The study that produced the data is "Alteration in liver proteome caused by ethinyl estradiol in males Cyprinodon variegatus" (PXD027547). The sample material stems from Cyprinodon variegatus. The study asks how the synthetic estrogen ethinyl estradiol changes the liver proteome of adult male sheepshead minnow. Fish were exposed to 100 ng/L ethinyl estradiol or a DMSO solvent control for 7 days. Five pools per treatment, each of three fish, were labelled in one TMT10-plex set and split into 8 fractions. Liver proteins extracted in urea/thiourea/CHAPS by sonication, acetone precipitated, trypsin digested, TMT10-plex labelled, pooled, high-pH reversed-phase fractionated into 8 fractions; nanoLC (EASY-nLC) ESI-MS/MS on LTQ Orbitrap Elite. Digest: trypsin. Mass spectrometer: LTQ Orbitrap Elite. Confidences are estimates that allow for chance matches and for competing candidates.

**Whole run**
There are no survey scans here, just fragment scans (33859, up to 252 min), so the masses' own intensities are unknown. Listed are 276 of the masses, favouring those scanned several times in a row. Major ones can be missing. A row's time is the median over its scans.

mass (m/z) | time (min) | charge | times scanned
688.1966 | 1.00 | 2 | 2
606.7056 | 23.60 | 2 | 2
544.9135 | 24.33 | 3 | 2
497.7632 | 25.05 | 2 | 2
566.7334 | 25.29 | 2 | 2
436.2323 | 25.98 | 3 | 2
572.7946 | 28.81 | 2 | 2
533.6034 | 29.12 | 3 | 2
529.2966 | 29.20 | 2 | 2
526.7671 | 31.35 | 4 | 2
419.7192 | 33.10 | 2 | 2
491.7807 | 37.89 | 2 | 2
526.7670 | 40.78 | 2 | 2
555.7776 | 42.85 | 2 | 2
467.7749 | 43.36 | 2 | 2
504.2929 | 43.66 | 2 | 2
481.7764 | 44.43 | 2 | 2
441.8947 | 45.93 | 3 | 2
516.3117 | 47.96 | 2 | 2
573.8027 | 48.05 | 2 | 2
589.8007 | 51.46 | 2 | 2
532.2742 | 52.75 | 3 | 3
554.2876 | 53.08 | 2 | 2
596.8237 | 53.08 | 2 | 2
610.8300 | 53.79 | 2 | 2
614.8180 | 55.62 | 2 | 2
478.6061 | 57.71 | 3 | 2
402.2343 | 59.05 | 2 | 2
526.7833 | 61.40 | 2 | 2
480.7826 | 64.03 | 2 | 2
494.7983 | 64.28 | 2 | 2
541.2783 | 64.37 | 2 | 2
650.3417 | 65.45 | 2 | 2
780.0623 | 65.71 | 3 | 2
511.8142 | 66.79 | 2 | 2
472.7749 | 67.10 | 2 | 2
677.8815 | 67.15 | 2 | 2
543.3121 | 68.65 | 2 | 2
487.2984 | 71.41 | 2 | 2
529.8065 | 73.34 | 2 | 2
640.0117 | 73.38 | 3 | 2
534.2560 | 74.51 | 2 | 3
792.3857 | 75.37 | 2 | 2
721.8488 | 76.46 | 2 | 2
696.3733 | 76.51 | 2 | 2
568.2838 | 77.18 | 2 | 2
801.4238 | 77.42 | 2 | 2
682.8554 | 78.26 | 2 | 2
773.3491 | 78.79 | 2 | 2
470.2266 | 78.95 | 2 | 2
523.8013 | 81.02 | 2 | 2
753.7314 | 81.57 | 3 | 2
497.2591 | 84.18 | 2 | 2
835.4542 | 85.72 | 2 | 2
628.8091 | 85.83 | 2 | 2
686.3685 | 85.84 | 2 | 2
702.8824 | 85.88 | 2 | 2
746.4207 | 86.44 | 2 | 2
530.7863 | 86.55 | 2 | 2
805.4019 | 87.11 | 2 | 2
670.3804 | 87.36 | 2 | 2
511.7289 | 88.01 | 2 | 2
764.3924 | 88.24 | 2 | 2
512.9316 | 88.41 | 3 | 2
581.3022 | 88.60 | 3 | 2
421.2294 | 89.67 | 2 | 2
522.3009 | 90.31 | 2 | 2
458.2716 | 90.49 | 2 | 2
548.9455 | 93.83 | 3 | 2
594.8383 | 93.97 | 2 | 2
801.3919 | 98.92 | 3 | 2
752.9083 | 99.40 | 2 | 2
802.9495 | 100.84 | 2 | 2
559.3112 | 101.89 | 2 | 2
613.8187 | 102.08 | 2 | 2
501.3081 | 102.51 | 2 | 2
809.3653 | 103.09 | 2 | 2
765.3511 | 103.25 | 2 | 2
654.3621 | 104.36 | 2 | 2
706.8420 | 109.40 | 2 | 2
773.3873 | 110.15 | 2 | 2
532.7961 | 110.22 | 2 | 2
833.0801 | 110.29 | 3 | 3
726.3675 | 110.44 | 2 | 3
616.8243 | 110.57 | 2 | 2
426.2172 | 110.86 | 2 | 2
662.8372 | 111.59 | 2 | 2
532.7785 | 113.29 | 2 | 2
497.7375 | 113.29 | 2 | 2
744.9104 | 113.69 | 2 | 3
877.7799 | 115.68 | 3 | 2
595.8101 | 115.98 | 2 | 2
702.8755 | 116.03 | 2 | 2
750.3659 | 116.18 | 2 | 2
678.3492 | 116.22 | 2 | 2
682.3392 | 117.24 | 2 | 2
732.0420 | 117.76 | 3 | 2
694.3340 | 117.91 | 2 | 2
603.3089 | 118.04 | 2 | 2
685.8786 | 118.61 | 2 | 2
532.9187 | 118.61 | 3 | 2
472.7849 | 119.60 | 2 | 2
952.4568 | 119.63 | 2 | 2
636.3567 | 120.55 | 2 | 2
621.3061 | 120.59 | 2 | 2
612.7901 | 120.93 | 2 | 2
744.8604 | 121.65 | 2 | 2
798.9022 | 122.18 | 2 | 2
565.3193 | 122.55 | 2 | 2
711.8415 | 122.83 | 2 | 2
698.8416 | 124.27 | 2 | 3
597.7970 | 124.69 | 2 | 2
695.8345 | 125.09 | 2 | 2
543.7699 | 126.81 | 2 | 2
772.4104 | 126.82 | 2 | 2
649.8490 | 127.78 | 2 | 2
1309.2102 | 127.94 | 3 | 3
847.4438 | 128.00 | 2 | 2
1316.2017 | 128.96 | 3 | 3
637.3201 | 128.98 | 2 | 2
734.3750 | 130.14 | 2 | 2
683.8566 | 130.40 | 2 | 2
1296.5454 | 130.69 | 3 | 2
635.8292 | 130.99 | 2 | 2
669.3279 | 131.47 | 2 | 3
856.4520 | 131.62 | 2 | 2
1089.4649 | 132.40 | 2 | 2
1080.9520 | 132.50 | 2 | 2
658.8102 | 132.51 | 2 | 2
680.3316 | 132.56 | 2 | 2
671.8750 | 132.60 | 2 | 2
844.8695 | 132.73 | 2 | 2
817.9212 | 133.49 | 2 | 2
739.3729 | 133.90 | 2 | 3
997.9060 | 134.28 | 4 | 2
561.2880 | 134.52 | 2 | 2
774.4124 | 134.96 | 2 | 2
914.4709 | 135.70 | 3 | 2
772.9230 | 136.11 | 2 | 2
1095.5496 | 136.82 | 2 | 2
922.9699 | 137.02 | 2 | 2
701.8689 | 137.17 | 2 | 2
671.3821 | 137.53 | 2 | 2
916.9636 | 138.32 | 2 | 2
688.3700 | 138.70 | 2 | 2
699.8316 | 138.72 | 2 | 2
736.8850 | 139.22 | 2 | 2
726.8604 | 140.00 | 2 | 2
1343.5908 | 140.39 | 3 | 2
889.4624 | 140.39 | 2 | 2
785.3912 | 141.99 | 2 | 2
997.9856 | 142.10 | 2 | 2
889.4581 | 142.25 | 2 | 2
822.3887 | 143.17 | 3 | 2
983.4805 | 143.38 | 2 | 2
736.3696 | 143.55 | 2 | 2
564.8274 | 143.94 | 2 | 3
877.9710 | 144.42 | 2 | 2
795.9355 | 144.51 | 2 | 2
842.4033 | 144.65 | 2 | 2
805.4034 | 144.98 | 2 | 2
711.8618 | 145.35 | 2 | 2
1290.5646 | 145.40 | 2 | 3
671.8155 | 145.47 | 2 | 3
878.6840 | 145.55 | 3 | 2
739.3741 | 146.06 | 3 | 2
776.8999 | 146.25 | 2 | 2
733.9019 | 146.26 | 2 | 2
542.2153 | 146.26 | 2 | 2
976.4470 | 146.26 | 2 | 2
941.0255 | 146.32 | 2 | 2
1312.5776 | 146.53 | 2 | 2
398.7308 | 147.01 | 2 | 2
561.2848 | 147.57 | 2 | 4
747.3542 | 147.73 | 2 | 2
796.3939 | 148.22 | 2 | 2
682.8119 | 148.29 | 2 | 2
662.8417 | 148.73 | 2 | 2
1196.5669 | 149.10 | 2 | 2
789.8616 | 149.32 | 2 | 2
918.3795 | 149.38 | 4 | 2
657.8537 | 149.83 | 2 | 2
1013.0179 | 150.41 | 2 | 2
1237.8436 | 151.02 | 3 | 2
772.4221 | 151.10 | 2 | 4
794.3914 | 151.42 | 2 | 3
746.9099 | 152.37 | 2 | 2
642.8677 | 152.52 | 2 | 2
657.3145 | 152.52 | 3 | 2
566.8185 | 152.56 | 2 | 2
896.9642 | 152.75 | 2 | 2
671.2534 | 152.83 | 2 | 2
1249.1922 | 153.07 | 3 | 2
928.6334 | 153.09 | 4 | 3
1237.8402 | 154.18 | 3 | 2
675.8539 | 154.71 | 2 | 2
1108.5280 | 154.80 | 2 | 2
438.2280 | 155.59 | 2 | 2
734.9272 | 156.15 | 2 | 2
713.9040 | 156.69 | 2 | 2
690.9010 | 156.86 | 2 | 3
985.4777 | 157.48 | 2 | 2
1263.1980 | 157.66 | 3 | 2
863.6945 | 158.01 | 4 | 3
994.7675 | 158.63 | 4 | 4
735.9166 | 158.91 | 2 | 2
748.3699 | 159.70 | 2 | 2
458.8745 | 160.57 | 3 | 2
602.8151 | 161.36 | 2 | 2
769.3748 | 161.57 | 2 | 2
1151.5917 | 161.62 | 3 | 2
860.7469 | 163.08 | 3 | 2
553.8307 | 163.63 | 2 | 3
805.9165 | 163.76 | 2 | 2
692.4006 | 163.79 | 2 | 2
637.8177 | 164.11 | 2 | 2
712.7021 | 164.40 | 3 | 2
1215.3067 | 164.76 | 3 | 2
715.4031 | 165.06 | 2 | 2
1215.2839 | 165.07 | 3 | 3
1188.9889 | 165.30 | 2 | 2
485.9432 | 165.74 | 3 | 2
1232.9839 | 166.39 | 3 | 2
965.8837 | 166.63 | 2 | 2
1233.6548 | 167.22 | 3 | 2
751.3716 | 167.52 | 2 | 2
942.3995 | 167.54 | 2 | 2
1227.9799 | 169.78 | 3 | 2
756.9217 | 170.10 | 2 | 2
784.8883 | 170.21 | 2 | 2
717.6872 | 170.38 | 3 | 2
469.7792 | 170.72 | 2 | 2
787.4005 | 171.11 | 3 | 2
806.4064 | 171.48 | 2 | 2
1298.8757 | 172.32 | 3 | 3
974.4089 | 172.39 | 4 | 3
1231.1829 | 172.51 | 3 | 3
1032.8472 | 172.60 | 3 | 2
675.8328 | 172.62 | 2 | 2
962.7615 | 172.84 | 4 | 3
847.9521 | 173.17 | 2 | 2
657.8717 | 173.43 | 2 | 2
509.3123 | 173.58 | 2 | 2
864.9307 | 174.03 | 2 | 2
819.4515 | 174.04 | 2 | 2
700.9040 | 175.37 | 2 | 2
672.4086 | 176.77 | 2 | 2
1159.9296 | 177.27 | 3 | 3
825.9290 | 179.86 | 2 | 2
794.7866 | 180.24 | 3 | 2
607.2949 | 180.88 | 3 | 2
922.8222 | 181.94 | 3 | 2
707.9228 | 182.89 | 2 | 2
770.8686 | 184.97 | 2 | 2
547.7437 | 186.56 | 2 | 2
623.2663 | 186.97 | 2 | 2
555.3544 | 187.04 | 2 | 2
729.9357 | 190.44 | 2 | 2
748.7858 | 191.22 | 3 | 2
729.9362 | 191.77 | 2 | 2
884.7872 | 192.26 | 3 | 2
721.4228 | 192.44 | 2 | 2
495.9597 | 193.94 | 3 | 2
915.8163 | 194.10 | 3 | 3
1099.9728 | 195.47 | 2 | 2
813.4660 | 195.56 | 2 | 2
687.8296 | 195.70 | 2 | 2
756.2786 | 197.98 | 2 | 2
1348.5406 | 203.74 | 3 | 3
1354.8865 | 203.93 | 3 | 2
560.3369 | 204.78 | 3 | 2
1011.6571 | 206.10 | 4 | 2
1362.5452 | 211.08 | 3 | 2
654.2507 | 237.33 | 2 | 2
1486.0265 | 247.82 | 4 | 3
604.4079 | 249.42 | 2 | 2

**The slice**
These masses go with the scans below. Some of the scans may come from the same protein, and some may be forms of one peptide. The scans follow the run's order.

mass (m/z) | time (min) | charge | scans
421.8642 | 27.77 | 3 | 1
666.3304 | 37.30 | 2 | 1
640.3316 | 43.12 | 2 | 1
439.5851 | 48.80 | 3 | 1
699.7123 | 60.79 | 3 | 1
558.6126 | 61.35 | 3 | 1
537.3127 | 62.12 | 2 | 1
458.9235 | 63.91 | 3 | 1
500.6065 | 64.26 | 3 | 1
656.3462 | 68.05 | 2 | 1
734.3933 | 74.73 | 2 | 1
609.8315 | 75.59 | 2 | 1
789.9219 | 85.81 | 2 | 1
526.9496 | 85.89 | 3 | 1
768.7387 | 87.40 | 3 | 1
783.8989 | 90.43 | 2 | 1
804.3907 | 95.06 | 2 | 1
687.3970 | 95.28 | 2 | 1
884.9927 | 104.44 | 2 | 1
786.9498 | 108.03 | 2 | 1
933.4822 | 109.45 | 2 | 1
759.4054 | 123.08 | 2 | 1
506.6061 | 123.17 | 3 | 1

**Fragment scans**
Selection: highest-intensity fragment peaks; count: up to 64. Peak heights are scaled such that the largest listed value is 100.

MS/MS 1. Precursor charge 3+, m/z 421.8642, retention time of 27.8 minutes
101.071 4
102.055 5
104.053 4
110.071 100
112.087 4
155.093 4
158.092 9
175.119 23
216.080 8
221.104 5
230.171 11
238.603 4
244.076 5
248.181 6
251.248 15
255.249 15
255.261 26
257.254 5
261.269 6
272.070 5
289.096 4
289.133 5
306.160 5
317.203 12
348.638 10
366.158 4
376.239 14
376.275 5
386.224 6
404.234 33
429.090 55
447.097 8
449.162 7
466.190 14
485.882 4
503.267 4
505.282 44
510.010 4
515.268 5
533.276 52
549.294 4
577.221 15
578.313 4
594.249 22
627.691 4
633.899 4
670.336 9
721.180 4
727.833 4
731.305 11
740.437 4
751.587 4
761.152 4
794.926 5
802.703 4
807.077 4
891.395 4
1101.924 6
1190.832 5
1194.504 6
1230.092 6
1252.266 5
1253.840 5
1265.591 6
Annotation:
- Q immonium, 101.071
- E immonium, 102.055
- M immonium, 104.053
- H immonium, 110.071
- R-NH3 immonium, 112.087
- y1-NH3, 158.092
- y1, 175.119
- cleaved tag, 230.171
- internal QC[Carbamidomethyl], 289.096
- y2-NH3, 289.133
- y2, 306.160
- b1, 317.203
- y5++, 366.158
- a2, 376.239
- b2-H2O, 386.224
- b2, 404.234
- y3-NH3, 449.162
- y3, 466.190
- a3, 505.282
- b3-H2O, 515.268
- b3, 533.276
- y4-NH3, 577.221
- y4, 594.249
- b4, 670.336
- y5, 731.305
Putative IDs:
1. [TMT6plex]-SSEHQC[Carbamidomethyl]MR (confidence 99%)
From: Histamine N-methyltransferase (A0A3Q2DD94)

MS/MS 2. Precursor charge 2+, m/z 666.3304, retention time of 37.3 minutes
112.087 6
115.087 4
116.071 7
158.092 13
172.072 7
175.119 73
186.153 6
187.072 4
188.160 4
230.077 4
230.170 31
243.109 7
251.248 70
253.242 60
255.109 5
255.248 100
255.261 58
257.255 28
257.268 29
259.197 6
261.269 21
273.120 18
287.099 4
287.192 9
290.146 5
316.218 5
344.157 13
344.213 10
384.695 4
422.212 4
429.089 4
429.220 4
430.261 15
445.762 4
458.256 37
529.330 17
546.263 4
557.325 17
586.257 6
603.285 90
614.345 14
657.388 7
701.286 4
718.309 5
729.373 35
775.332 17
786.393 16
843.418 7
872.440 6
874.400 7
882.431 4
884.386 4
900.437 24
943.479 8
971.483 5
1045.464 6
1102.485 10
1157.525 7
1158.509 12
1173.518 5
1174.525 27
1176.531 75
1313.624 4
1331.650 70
Annotation:
- R-NH3 immonium, 112.087
- y1-NH3, 158.092
- internal GGG, 172.072
- y1, 175.119
- internal GDG, 230.077
- cleaved tag, 230.170
- internal GGGA, 243.109
- a1, 259.197
- y2-NH3, 273.120
- internal GDGG, 287.099
- b1, 287.192
- y2, 290.146
- a2, 316.218
- y3-NH3, 344.157
- b2, 344.213
- a3, 430.261
- b3, 458.256
- a4, 529.330
- y6, 546.263
- b4, 557.325
- y7-NH3, 586.257
- y7, 603.285
- b5, 614.345
- y8-NH3, 701.286
- y8, 718.309
- b6, 729.373
- y9, 775.332
- b7, 786.393
- b8, 843.418
- a9, 872.440
- y10, 874.400
- b9-H2O, 882.431
- b9, 900.437
- y12, 1045.464
- precursor, 1331.650
Putative IDs:
1. [TMT6plex]-GGNVGDGGGAADR (confidence 99%)
From: Transitional endoplasmic reticulum ATPase (A0A3Q2CVW5)

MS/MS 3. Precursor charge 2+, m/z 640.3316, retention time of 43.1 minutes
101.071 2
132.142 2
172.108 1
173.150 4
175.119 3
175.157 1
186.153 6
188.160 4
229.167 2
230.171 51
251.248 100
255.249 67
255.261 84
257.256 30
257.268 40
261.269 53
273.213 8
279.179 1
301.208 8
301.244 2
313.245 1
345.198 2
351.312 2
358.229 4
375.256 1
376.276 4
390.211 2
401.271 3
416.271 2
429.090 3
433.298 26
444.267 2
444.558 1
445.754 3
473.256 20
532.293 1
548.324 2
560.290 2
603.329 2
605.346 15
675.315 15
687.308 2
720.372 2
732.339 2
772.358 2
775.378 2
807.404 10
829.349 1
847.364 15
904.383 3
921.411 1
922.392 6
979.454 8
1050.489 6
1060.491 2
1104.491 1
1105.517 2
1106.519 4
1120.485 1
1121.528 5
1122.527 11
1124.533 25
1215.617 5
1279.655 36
Annotation:
- cleaved tag, 230.171
- a1, 273.213
- b1, 301.208
- b2, 358.229
- y1, 376.276
- y2-NH3, 416.271
- y2, 433.298
- b3, 473.256
- a4, 532.293
- y3, 548.324
- b4, 560.290
- y4, 605.346
- b5, 675.315
- y5, 720.372
- b6, 732.339
- y6, 807.404
- b7-H2O, 829.349
- b7, 847.364
- b8, 904.383
- y8, 979.454
- precursor, 1279.655
Putative IDs:
1. [TMT6plex]-AGDSDGDGK[TMT6plex] (confidence 99%)
From: Parvalbumin (A0A3Q2D059)

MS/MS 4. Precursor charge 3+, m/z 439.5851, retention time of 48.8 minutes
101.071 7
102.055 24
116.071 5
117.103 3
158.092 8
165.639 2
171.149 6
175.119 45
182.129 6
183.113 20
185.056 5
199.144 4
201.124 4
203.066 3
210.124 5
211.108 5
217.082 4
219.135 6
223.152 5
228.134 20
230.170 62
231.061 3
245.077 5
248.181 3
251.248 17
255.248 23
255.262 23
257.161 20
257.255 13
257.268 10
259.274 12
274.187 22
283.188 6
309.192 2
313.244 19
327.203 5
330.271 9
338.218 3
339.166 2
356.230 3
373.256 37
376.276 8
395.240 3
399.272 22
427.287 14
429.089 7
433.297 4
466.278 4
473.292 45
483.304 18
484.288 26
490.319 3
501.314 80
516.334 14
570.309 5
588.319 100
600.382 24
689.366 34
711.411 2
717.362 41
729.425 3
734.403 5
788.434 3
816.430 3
Annotation:
- Q immonium, 101.071
- E immonium, 102.055
- y1-NH3, 158.092
- internal VV-CO, 171.149
- y1, 175.119
- internal VV, 199.144
- internal DD-CO, 203.066
- internal DE-CO, 217.082
- internal VQ, 228.134
- cleaved tag, 230.170
- internal DD, 231.061
- internal DE, 245.077
- y2-NH3, 257.161
- y2, 274.187
- internal VQV, 327.203
- a1, 330.271
- y3-NH3, 356.230
- y3, 373.256
- b2, 473.292
- y4-H2O, 483.304
- y4-NH3, 484.288
- y4, 501.314
- b3-H2O, 570.309
- b3, 588.319
- y5, 600.382
- a4, 689.366
- y6-H2O, 711.411
- b4, 717.362
- y6, 729.425
- a5, 788.434
- b5, 816.430
Putative IDs:
1. K[TMT6plex]DDEVQVVR (confidence 98%)
From: Ribosomal protein L26 (A0A3Q2CYI7)

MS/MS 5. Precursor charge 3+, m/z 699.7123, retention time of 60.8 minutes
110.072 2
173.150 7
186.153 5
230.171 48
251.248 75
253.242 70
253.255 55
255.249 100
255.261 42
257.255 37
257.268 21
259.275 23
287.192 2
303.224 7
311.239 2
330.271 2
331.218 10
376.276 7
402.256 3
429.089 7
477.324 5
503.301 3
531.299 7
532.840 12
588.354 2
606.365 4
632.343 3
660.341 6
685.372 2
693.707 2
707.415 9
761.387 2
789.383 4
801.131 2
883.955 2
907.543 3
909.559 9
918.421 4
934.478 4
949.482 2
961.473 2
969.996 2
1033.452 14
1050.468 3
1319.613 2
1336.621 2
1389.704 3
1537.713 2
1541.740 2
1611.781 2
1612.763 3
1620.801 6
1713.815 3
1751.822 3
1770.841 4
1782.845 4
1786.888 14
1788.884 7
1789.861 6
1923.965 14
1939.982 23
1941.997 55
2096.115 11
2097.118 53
Annotation:
- cleaved tag, 230.171
- a1, 303.224
- b1, 331.218
- y1, 376.276
- b2, 402.256
- y2, 477.324
- a3, 503.301
- b3, 531.299
- y5++, 532.840
- y3-H2O, 588.354
- y3, 606.365
- a4, 632.343
- b4, 660.341
- precursor-H2O+++, 693.707
- y4, 707.415
- a5, 761.387
- b5, 789.383
- y11++, 883.955
- b6, 918.421
- b7, 1033.452
- b10, 1620.801
- precursor, 2097.118
Putative IDs:
1. [TMT6plex]-TAEEEEDK[TMT6plex]TETK[TMT6plex] (confidence 90%)
From: Prothymosin alpha-like (A0A3Q2CUS5)

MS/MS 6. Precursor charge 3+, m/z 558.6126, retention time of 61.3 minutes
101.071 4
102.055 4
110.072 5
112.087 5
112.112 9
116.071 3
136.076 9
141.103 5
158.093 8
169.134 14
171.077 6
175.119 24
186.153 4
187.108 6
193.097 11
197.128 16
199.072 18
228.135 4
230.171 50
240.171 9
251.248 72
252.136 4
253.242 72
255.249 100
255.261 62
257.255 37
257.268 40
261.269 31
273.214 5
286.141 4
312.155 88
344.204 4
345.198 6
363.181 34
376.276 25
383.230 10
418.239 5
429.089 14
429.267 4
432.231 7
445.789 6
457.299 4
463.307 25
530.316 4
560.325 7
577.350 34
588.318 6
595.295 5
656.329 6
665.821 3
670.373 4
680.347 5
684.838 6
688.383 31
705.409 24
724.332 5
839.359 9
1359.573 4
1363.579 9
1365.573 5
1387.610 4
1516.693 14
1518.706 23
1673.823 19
Annotation:
- E immonium, 102.055
- R-NH3 immonium, 112.087
- Y immonium, 136.076
- y1-NH3, 158.093
- y1, 175.119
- cleaved tag, 230.171
- b1, 345.198
- y3, 363.181
- y5++, 418.239
- b2, 432.231
- b3, 595.295
- b7++, 656.329
- b8++, 684.838
- b4, 724.332
- b5, 839.359
- precursor, 1673.823
Putative IDs:
1. [TMT6plex]-DSYEDK[TMT6plex]DGMR (confidence 90%)
From: Splicing factor 3a, subunit 3 (A0A3Q2E021)

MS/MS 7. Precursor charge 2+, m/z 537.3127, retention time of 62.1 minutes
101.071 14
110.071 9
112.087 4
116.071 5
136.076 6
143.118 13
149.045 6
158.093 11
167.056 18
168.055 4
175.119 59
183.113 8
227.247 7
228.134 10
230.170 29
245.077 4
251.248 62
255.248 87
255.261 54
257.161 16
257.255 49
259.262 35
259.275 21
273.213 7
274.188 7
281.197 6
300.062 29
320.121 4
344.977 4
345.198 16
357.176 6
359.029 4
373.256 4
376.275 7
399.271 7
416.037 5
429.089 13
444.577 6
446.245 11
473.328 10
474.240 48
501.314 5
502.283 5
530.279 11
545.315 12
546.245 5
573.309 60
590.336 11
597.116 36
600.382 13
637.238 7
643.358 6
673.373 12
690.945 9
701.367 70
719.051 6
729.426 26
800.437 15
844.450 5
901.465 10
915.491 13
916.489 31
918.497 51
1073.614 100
Compared with scan 4, the neutral mass is about 243.12 Da lighter. The peaks in common include scan 4's y1, y2, y3, y4, y5 and y6. Shifted by that mass: that scan's b3 to 345.198 (b1 here), b4 to 474.240 (b2 here), b5 to 573.309 (b3 here).
Annotation:
- Q immonium, 101.071
- R-NH3 immonium, 112.087
- y1-NH3, 158.093
- y1, 175.119
- cleaved tag, 230.170
- y2-NH3, 257.161
- y2, 274.188
- b1, 345.198
- internal EVQ, 357.176
- y3, 373.256
- a2, 446.245
- b2, 474.240
- y4, 501.314
- a3, 545.315
- b3, 573.309
- y5, 600.382
- a4, 673.373
- b4, 701.367
- y6, 729.426
- b5, 800.437
- precursor, 1073.614
Putative IDs:
1. [TMT6plex]-DEVQVVR (confidence 99%)
From: Ribosomal protein L26 (A0A3Q2CYI7)

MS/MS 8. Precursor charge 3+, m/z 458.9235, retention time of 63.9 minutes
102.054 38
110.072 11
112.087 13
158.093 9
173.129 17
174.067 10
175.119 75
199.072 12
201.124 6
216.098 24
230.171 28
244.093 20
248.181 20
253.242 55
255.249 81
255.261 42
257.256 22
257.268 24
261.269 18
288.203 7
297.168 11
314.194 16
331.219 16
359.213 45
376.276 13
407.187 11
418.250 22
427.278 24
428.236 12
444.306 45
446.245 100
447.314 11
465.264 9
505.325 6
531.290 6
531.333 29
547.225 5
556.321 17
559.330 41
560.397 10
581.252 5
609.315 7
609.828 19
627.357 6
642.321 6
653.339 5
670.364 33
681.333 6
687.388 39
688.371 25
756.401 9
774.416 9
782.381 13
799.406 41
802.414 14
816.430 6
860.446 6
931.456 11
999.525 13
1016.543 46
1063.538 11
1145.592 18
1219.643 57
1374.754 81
Annotation:
- E immonium, 102.054
- R-NH3 immonium, 112.087
- y1-NH3, 158.093
- internal SI-CO, 173.129
- y1, 175.119
- internal SI, 201.124
- internal EN-CO, 216.098
- cleaved tag, 230.171
- internal EN, 244.093
- y2-NH3, 314.194
- y2, 331.219
- b1, 359.213
- a2, 418.250
- y3-NH3, 427.278
- b2-H2O, 428.236
- y3, 444.306
- b2, 446.245
- y7++, 465.264
- a3, 531.333
- y4-NH3, 556.321
- b3, 559.330
- b4-H2O, 670.364
- y5, 687.388
- b4, 688.371
- a5, 774.416
- y6-NH3, 799.406
- b5, 802.414
- y6, 816.430
- b6, 931.456
- y8-NH3, 999.525
- y8, 1016.543
- precursor, 1374.754
Putative IDs:
1. [TMT6plex]-ESIENEIRR (confidence 99%)
From: Transitional endoplasmic reticulum ATPase (A0A3Q2CVW5)

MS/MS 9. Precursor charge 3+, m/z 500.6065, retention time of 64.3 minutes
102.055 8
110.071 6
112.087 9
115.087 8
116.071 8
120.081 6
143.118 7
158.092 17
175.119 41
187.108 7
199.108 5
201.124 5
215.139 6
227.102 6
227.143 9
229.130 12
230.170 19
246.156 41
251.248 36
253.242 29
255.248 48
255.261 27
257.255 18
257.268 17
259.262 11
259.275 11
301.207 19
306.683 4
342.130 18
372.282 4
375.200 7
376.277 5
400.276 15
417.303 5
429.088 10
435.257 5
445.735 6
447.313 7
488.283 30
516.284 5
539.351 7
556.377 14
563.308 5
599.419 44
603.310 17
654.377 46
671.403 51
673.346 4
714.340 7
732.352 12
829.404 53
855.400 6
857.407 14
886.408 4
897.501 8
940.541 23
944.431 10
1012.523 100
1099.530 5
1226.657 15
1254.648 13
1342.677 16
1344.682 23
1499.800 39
Annotation:
- E immonium, 102.055
- R-NH3 immonium, 112.087
- y1-NH3, 158.092
- y1, 175.119
- internal PE-CO, 199.108
- internal PE, 227.102
- y2-NH3, 229.130
- cleaved tag, 230.170
- y2, 246.156
- b1, 301.207
- internal DPE, 342.130
- a2, 372.282
- y3, 375.200
- b2, 400.276
- y4, 488.283
- b3-NH3, 539.351
- b3, 556.377
- b8++, 563.308
- y5, 603.310
- b4-NH3, 654.377
- b4, 671.403
- y6-H2O, 714.340
- y6, 732.352
- y7, 829.404
- b6, 897.501
- y8, 944.431
- b7, 1012.523
- a9, 1226.657
- b9, 1254.648
- precursor, 1499.800
Putative IDs:
1. [TMT6plex]-AVRDPEDLEAR (confidence 99%)
From: Hydroxyacid-oxoacid transhydrogenase, mitochondrial (A0A3Q2EES6)

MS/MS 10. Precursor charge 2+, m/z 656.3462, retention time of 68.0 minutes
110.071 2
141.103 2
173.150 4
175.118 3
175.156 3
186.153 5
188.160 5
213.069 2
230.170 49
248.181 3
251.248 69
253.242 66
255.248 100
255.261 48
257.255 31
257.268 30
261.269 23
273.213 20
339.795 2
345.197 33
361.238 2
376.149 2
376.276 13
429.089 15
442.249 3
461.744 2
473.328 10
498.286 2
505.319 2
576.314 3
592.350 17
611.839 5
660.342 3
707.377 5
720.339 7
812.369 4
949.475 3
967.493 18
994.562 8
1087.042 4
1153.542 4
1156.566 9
Annotation:
- cleaved tag, 230.170
- b1, 345.197
- y1, 376.276
- b2, 442.249
- y2, 505.319
- y3, 592.350
- y4, 707.377
- b4, 720.339
- y6-H2O, 949.475
- y6, 967.493
Putative IDs:
1. [TMT6plex]-DPYDSEK[TMT6plex] (confidence 90%)
From: RNA binding motif protein 12Bb (A0A3Q2GHC3)

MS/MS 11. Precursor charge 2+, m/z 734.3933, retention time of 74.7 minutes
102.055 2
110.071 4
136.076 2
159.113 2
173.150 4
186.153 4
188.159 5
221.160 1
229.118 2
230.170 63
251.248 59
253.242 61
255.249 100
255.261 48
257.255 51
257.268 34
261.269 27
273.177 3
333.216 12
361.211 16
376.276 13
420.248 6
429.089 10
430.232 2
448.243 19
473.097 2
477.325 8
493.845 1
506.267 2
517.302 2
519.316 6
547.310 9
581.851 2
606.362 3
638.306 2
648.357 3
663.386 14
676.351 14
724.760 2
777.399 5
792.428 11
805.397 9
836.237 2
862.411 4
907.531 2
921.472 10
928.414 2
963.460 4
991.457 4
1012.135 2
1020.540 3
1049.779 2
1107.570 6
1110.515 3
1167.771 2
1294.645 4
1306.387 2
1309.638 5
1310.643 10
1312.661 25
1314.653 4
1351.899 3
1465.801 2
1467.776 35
Annotation:
- E immonium, 102.055
- cleaved tag, 230.170
- a1, 333.216
- b1, 361.211
- y1, 376.276
- a2, 420.248
- b2-H2O, 430.232
- b2, 448.243
- y2, 477.325
- a3, 519.316
- b3, 547.310
- y3, 606.362
- a4, 648.357
- y4, 663.386
- b4, 676.351
- a5, 777.399
- y5, 792.428
- b5, 805.397
- b6, 862.411
- y6, 921.472
- a7, 963.460
- b7, 991.457
- y7, 1020.540
- y8, 1107.570
- precursor, 1467.776
Putative IDs:
1. [TMT6plex]-MSVEEGETK[TMT6plex] (confidence 99%)
From: rRNA 2'-O-methyltransferase fibrillarin (A0A3Q2D3R7)

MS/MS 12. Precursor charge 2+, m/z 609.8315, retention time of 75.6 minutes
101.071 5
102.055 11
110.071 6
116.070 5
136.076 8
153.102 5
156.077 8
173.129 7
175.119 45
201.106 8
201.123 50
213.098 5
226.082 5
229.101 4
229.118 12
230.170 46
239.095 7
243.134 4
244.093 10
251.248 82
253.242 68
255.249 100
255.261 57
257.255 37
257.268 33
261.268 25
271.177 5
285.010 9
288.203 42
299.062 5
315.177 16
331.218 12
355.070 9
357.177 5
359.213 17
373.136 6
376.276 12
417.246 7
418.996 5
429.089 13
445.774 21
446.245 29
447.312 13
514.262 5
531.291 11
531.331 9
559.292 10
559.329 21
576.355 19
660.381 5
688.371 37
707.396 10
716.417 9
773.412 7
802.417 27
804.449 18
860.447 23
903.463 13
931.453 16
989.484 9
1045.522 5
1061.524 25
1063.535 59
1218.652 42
Compared with scan 8, the neutral mass is about 156.10 Da lighter. Recurring here: scan 8's b1, b2, b3, b4, b5, b6 and y1. Moved by the same mass: that scan's y3 to 288.203 (y2 here), y5 to 531.291 (y4 here), y8 to 860.447 (y7 here).
Annotation:
- E immonium, 102.055
- y1, 175.119
- cleaved tag, 230.170
- y2-NH3, 271.177
- y2, 288.203
- a1, 331.218
- internal IEN, 357.177
- b1, 359.213
- internal ENE, 373.136
- y3, 417.246
- b2, 446.245
- y4-NH3, 514.262
- y4, 531.291
- a3, 531.331
- b3, 559.329
- a4, 660.381
- b4, 688.371
- y6, 773.412
- b5, 802.417
- y7, 860.447
- a6, 903.463
- b6, 931.453
- precursor, 1218.652
Putative IDs:
1. [TMT6plex]-ESIENEIR (confidence 99%)
From: Transitional endoplasmic reticulum ATPase (A0A3Q2CVW5)

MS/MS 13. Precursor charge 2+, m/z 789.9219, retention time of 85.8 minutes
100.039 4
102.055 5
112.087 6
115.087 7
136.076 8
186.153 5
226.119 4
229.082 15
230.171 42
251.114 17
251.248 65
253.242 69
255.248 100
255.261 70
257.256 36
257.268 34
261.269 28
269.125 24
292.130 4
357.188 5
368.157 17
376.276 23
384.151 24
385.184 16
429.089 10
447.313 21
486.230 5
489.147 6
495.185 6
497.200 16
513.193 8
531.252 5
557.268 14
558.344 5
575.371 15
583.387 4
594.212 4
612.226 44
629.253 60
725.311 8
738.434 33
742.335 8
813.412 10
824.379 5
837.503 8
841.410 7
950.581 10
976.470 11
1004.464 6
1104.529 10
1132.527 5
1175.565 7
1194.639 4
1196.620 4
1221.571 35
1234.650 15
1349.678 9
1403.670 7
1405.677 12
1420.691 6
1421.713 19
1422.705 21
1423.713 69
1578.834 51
Annotation:
- b1, 100.039
- E immonium, 102.055
- R-NH3 immonium, 112.087
- Y immonium, 136.076
- b2, 229.082
- cleaved tag, 230.171
- a3, 357.188
- b3-NH3, 368.157
- y1, 376.276
- b3, 385.184
- y2, 447.313
- b4-NH3, 497.200
- y3-NH3, 558.344
- y3, 575.371
- b5-NH3, 612.226
- b5, 629.253
- b6-NH3, 725.311
- y4, 738.434
- b6, 742.335
- a7, 813.412
- b7-NH3, 824.379
- y5, 837.503
- b7, 841.410
- y6, 950.581
- a8, 976.470
- b8, 1004.464
- a9, 1104.529
- b9, 1132.527
- precursor, 1578.834
Putative IDs:
1. [Acetyl]-GEREDLVYQAK[TMT6plex] (confidence 99%)
From: 14-3-3 protein epsilon (A0A3Q2CZL3)

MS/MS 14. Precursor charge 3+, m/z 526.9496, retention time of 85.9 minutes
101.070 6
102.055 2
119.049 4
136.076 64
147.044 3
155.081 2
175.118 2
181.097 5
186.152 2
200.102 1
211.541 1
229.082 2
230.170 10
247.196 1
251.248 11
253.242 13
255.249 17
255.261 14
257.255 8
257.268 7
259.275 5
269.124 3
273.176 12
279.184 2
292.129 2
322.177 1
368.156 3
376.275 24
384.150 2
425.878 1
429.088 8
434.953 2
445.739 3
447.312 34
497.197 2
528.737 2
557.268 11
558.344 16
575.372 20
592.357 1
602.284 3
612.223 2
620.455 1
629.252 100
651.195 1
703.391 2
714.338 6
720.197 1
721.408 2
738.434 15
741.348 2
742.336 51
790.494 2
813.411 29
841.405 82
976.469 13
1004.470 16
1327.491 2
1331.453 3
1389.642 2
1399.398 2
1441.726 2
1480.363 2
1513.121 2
The same neutral mass as scan 13, in a different charge state and at about the same time. Shared peaks include scan 13's b5, b6, b7, b8, y1, y2, y3 and y4.
Annotation:
- Q immonium, 101.070
- E immonium, 102.055
- Y immonium, 136.076
- internal QA, 200.102
- b2, 229.082
- cleaved tag, 230.170
- internal YQ, 292.129
- b3-NH3, 368.156
- y1, 376.275
- y2, 447.312
- b4-NH3, 497.197
- y3-NH3, 558.344
- y3, 575.372
- b10++, 602.284
- b5-NH3, 612.223
- b5, 629.252
- a6, 714.338
- y4-NH3, 721.408
- y4, 738.434
- b6, 742.336
- a7, 813.411
- b7, 841.405
- a8, 976.469
- b8, 1004.470
Putative IDs:
1. [Acetyl]-GEREDLVYQAK[TMT6plex] (confidence 99%)
From: 14-3-3 protein epsilon (A0A3Q2CZL3)

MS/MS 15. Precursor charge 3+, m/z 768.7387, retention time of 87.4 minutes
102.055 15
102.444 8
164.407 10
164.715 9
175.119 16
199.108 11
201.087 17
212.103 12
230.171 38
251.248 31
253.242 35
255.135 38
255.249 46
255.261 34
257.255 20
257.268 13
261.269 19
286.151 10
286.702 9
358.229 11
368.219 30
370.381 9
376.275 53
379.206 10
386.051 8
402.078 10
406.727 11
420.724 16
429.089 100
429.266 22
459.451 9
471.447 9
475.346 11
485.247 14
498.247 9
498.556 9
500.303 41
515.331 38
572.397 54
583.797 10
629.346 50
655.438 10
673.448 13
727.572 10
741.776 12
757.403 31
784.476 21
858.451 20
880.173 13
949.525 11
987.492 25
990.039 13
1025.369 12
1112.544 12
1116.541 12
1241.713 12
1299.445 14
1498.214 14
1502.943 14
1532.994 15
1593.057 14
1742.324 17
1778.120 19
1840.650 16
Annotation:
- E immonium, 102.055
- cleaved tag, 230.171
- y3++, 286.702
- b1, 358.229
- y1, 376.275
- b2, 429.266
- y2, 475.346
- b3, 500.303
- y3, 572.397
- b4, 629.346
- y4-H2O, 655.438
- y4, 673.448
- b5, 757.403
- y5-H2O, 784.476
- b6, 858.451
- b7, 987.492
- b8, 1116.541
Putative IDs:
1. [TMT6plex]-QAAEQTEEAESVETPVK[TMT6plex] (confidence 99%)
From: Nucleolar protein 56 (A0A3Q2G0J5)

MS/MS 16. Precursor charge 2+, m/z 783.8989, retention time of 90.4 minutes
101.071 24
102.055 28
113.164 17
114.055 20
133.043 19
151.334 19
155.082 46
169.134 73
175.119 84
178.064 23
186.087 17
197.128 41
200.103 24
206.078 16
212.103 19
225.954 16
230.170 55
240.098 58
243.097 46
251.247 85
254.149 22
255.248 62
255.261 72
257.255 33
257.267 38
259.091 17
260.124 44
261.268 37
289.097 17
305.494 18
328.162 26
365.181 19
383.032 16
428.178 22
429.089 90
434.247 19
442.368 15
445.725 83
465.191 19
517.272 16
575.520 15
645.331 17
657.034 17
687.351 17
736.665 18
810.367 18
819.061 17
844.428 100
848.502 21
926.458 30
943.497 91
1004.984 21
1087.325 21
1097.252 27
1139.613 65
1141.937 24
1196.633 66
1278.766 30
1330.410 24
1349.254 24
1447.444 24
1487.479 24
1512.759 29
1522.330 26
Annotation:
- Q immonium, 101.071
- E immonium, 102.055
- b1, 114.055
- y1, 175.119
- b2, 243.097
- internal GPV, 254.149
- internal AQQ, 328.162
- b4, 428.178
- y4, 517.272
- y5, 645.331
- y7, 844.428
- y8-NH3, 926.458
- y8, 943.497
- y10, 1139.613
- y11, 1196.633
Putative IDs:
1. [Acetyl]-AEQGPVVAQQNLDR (confidence 99%)
From: E3 ubiquitin-protein ligase MARCHF5 (A0A3Q2DT29)

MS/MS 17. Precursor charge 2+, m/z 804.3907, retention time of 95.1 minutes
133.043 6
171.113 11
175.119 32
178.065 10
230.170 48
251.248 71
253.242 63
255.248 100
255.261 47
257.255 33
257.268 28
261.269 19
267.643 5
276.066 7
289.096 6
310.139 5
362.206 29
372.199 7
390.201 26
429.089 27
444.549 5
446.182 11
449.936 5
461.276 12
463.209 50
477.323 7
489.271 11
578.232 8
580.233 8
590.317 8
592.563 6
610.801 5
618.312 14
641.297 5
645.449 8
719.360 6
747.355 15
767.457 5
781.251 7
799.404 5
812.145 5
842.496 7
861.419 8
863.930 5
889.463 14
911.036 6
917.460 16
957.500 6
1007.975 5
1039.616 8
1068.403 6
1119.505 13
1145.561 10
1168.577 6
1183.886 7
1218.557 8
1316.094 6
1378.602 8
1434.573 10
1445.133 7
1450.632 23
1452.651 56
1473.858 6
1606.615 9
Annotation:
- C(cam) immonium, 133.043
- y1, 175.119
- cleaved tag, 230.170
- a1, 362.206
- b1, 390.201
- y3-NH3, 446.182
- a2, 461.276
- y3, 463.209
- b2, 489.271
- y4, 578.232
- a3, 590.317
- b3, 618.312
- a4, 719.360
- b4, 747.355
- y7, 861.419
- a6, 889.463
- b6, 917.460
- y9, 1119.505
- b8, 1145.561
Putative IDs:
1. [TMT6plex]-C[Carbamidomethyl]VEEGLLDC[Carbamidomethyl]QR (confidence 99%)
From: Agmatinase (putative) (A0A3Q2D0F0)

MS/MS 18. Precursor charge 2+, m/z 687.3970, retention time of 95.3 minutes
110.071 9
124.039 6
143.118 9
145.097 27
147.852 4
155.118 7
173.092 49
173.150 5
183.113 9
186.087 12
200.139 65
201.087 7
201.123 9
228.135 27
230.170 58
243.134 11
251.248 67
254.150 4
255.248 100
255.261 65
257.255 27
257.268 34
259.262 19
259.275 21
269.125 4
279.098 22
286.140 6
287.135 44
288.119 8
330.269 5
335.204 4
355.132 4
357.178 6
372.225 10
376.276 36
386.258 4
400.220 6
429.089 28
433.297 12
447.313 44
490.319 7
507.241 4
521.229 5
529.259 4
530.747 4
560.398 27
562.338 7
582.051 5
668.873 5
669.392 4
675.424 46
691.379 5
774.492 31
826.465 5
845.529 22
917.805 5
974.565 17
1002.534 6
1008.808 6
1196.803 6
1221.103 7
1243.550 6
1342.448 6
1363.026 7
Annotation:
- a2, 145.097
- b2, 173.092
- cleaved tag, 230.170
- b3-H2O, 269.125
- internal AVD, 286.140
- b3, 287.135
- internal NIE, 357.178
- a4, 372.225
- y1, 376.276
- b4, 400.220
- y2, 447.313
- b5, 529.259
- y3, 560.398
- y4, 675.424
- y5, 774.492
- y6, 845.529
- y7, 974.565
Putative IDs:
1. TANIEAVDLAK[TMT6plex] (confidence 99%)
From: Glycine cleavage system P protein (A0A3Q2D4F9)

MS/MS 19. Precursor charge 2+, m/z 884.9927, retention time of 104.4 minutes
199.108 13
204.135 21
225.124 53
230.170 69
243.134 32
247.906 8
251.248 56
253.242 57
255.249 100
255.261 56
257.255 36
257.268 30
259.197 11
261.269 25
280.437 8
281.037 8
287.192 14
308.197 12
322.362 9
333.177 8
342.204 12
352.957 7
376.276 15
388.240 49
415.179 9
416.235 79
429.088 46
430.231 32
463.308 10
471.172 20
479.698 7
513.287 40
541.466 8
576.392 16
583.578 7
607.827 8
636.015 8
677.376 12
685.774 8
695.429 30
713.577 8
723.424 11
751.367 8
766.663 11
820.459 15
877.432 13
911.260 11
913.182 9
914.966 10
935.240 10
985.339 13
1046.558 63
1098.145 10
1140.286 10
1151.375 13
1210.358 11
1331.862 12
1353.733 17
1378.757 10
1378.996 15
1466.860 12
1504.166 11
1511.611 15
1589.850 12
Annotation:
- cleaved tag, 230.170
- a1, 259.197
- b1, 287.192
- internal PPL, 308.197
- y1, 376.276
- a2, 388.240
- b2, 416.235
- y2, 463.308
- internal PEED, 471.172
- b3, 513.287
- y3, 576.392
- y10++, 677.376
- a5, 695.429
- b5, 723.424
- y5, 820.459
- y7, 1046.558
Putative IDs:
1. [TMT6plex]-GEPPLPEEDISK[TMT6plex] (confidence 99%)
From: Eukaryotic translation initiation factor 3 subunit H (EIF3H, A0A3Q2EHE6)

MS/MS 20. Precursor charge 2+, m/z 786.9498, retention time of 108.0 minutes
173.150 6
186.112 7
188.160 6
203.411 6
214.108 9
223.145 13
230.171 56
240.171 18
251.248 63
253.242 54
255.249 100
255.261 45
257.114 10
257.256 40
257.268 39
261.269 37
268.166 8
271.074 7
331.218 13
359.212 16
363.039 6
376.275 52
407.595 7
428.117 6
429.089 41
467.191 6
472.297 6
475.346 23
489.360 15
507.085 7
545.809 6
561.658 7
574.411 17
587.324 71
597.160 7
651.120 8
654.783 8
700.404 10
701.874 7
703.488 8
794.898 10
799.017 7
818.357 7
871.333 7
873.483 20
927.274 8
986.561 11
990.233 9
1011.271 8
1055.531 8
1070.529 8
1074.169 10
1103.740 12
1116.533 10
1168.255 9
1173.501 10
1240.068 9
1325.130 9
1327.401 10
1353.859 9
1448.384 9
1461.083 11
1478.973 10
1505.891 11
Annotation:
- cleaved tag, 230.171
- a1, 331.218
- b1, 359.212
- y1, 376.275
- b2, 472.297
- b3, 587.324
- b4, 700.404
- y6, 873.483
- y7, 986.561
- b7, 1055.531
Putative IDs:
1. [TMT6plex]-ELDIPEEAAK[TMT6plex] (confidence 99%)
From: peptidyl-tRNA hydrolase (A0A3Q2EES4)

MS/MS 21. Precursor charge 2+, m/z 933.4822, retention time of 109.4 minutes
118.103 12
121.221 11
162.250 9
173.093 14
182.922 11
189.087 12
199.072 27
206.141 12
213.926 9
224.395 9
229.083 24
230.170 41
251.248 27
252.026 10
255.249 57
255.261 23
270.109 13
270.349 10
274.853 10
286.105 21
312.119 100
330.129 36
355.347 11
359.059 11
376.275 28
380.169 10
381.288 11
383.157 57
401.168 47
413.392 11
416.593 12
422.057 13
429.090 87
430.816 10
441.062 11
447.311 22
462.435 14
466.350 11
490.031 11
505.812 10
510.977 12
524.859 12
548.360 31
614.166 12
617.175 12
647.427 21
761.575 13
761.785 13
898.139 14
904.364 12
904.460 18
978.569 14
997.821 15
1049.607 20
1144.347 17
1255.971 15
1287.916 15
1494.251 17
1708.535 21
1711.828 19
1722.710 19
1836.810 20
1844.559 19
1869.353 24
Annotation:
- b2, 229.083
- cleaved tag, 230.170
- b3-H2O, 312.119
- b3, 330.129
- y1, 376.275
- b4-H2O, 383.157
- b4, 401.168
- y2, 447.311
- y3, 548.360
- y4, 647.427
- y7, 978.569
- y8, 1049.607
Putative IDs:
1. [Acetyl]-ADTAVDTTATTEVTAK[TMT6plex] (confidence 99%)
From: Prothymosin alpha-like (A0A3Q2CUS5)

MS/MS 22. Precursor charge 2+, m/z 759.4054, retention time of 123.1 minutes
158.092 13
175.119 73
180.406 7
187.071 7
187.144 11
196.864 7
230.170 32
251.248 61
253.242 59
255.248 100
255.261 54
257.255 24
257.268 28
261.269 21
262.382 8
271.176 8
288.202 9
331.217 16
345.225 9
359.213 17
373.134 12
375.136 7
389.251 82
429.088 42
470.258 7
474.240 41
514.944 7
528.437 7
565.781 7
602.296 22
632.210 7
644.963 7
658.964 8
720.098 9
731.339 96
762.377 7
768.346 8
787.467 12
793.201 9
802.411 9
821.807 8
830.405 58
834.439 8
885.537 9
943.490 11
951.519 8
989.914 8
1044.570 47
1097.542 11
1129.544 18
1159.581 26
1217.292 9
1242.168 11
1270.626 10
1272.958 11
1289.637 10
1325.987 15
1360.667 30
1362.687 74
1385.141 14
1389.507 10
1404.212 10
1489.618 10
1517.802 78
Annotation:
- y1-NH3, 158.092
- y1, 175.119
- cleaved tag, 230.170
- y2-NH3, 271.176
- y2, 288.202
- a1, 331.217
- b1, 359.213
- internal DAGE, 373.134
- y3, 389.251
- b2, 474.240
- b4, 602.296
- b5, 731.339
- y7, 787.467
- a6, 802.411
- b6, 830.405
- b7, 943.490
- y10, 1044.570
- b9, 1129.544
- y11, 1159.581
- precursor, 1517.802
Putative IDs:
1. [TMT6plex]-EDAGEVLADTLR (confidence 99%)
From: Hydroxyacid-oxoacid transhydrogenase, mitochondrial (A0A3Q2EES6)

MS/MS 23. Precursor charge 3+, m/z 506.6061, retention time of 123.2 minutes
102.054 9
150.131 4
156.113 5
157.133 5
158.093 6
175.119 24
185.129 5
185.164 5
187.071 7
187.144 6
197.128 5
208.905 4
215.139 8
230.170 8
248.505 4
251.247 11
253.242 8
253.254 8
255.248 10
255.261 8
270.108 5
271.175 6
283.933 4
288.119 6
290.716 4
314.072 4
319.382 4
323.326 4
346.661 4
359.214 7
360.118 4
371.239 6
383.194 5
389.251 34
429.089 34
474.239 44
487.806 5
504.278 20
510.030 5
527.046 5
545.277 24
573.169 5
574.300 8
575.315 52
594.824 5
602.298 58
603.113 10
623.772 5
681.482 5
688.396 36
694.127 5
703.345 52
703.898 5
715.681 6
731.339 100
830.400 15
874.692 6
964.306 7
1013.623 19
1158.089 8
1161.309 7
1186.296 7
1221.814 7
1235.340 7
The same neutral mass as scan 22, at another charge and at about the same time. Recurring here: that scan's b1, b2, b4, b5, y1 and y3.
Annotation:
- E immonium, 102.054
- internal LA-CO, 157.133
- y1-NH3, 158.093
- y1, 175.119
- internal LA, 185.129
- internal DA, 187.071
- internal TL-CO, 187.144
- internal TL-H2O, 197.128
- internal TL, 215.139
- cleaved tag, 230.170
- internal ADT-H2O, 270.108
- y2-NH3, 271.175
- internal ADT, 288.119
- b1, 359.214
- y3-H2O, 371.239
- y3, 389.251
- b2, 474.239
- y4, 504.278
- b3, 545.277
- a4, 574.300
- y5, 575.315
- b4, 602.298
- y6, 688.396
- a5, 703.345
- b5, 731.339
Putative IDs:
1. [TMT6plex]-EDAGEVLADTLR (confidence 99%)
From: Hydroxyacid-oxoacid transhydrogenase, mitochondrial (A0A3Q2EES6)

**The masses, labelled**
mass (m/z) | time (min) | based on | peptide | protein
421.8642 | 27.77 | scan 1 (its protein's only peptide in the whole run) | [TMT6plex]-SSEHQC[Carbamidomethyl]MR | Histamine N-methyltransferase (A0A3Q2DD94) (rests on one peptide)
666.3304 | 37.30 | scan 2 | [TMT6plex]-GGNVGDGGGAADR | Transitional endoplasmic reticulum ATPase (A0A3Q2CVW5)
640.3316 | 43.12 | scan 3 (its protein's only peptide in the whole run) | [TMT6plex]-AGDSDGDGK[TMT6plex] | Parvalbumin (A0A3Q2D059) (rests on one peptide)
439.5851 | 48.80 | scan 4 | K[TMT6plex]DDEVQVVR | Ribosomal protein L26 (A0A3Q2CYI7)
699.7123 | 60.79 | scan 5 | [TMT6plex]-TAEEEEDK[TMT6plex]TETK[TMT6plex] | Prothymosin alpha-like (A0A3Q2CUS5)
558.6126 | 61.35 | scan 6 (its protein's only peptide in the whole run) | [TMT6plex]-DSYEDK[TMT6plex]DGMR | Splicing factor 3a, subunit 3 (A0A3Q2E021) (rests on one peptide)
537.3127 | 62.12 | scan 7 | [TMT6plex]-DEVQVVR | Ribosomal protein L26 (A0A3Q2CYI7)
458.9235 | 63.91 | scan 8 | [TMT6plex]-ESIENEIRR | Transitional endoplasmic reticulum ATPase (A0A3Q2CVW5)
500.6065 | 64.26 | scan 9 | [TMT6plex]-AVRDPEDLEAR | Hydroxyacid-oxoacid transhydrogenase, mitochondrial (A0A3Q2EES6)
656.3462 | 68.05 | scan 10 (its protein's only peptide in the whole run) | [TMT6plex]-DPYDSEK[TMT6plex] | RNA binding motif protein 12Bb (A0A3Q2GHC3) (rests on one peptide)
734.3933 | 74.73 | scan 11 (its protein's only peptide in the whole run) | [TMT6plex]-MSVEEGETK[TMT6plex] | rRNA 2'-O-methyltransferase fibrillarin (A0A3Q2D3R7) (rests on one peptide)
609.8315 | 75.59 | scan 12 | [TMT6plex]-ESIENEIR | Transitional endoplasmic reticulum ATPase (A0A3Q2CVW5)
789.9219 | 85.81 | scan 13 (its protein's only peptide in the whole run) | [Acetyl]-GEREDLVYQAK[TMT6plex] | 14-3-3 protein epsilon (A0A3Q2CZL3) (rests on one peptide)
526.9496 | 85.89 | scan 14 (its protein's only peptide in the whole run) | [Acetyl]-GEREDLVYQAK[TMT6plex] | 14-3-3 protein epsilon (A0A3Q2CZL3) (rests on one peptide)
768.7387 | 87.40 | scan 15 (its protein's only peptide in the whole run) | [TMT6plex]-QAAEQTEEAESVETPVK[TMT6plex] | Nucleolar protein 56 (A0A3Q2G0J5) (rests on one peptide)
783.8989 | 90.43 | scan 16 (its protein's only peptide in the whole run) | [Acetyl]-AEQGPVVAQQNLDR | E3 ubiquitin-protein ligase MARCHF5 (A0A3Q2DT29) (rests on one peptide)
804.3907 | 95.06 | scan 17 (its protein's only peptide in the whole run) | [TMT6plex]-C[Carbamidomethyl]VEEGLLDC[Carbamidomethyl]QR | Agmatinase (putative) (A0A3Q2D0F0) (rests on one peptide)
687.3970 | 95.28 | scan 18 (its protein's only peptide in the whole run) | TANIEAVDLAK[TMT6plex] | Glycine cleavage system P protein (A0A3Q2D4F9) (rests on one peptide)
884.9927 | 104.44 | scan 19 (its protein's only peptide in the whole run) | [TMT6plex]-GEPPLPEEDISK[TMT6plex] | EIF3H (rests on one peptide)
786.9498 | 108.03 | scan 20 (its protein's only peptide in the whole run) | [TMT6plex]-ELDIPEEAAK[TMT6plex] | peptidyl-tRNA hydrolase (A0A3Q2EES4) (rests on one peptide)
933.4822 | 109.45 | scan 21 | [Acetyl]-ADTAVDTTATTEVTAK[TMT6plex] | Prothymosin alpha-like (A0A3Q2CUS5)
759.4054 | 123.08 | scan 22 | [TMT6plex]-EDAGEVLADTLR | Hydroxyacid-oxoacid transhydrogenase, mitochondrial (A0A3Q2EES6)
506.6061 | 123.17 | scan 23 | [TMT6plex]-EDAGEVLADTLR | Hydroxyacid-oxoacid transhydrogenase, mitochondrial (A0A3Q2EES6)

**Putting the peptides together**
- Scans 2, 8 and 12: 3 peptides of Transitional endoplasmic reticulum ATPase (A0A3Q2CVW5). These scans cover residues 587-599 and 701-709 of its 806 residues.
- Scans 4 and 7: 2 peptides of Ribosomal protein L26 (A0A3Q2CYI7). These scans cover residues 51-59 of its 145 residues.
- Scans 5 and 21: 2 peptides of Prothymosin alpha-like (A0A3Q2CUS5). These scans cover residues 2-17 and 84-95 of its 112 residues.
- Scans 9, 22 and 23: 2 peptides of Hydroxyacid-oxoacid transhydrogenase, mitochondrial (A0A3Q2EES6). These scans cover residues 249-259 and 349-360 of its 419 residues.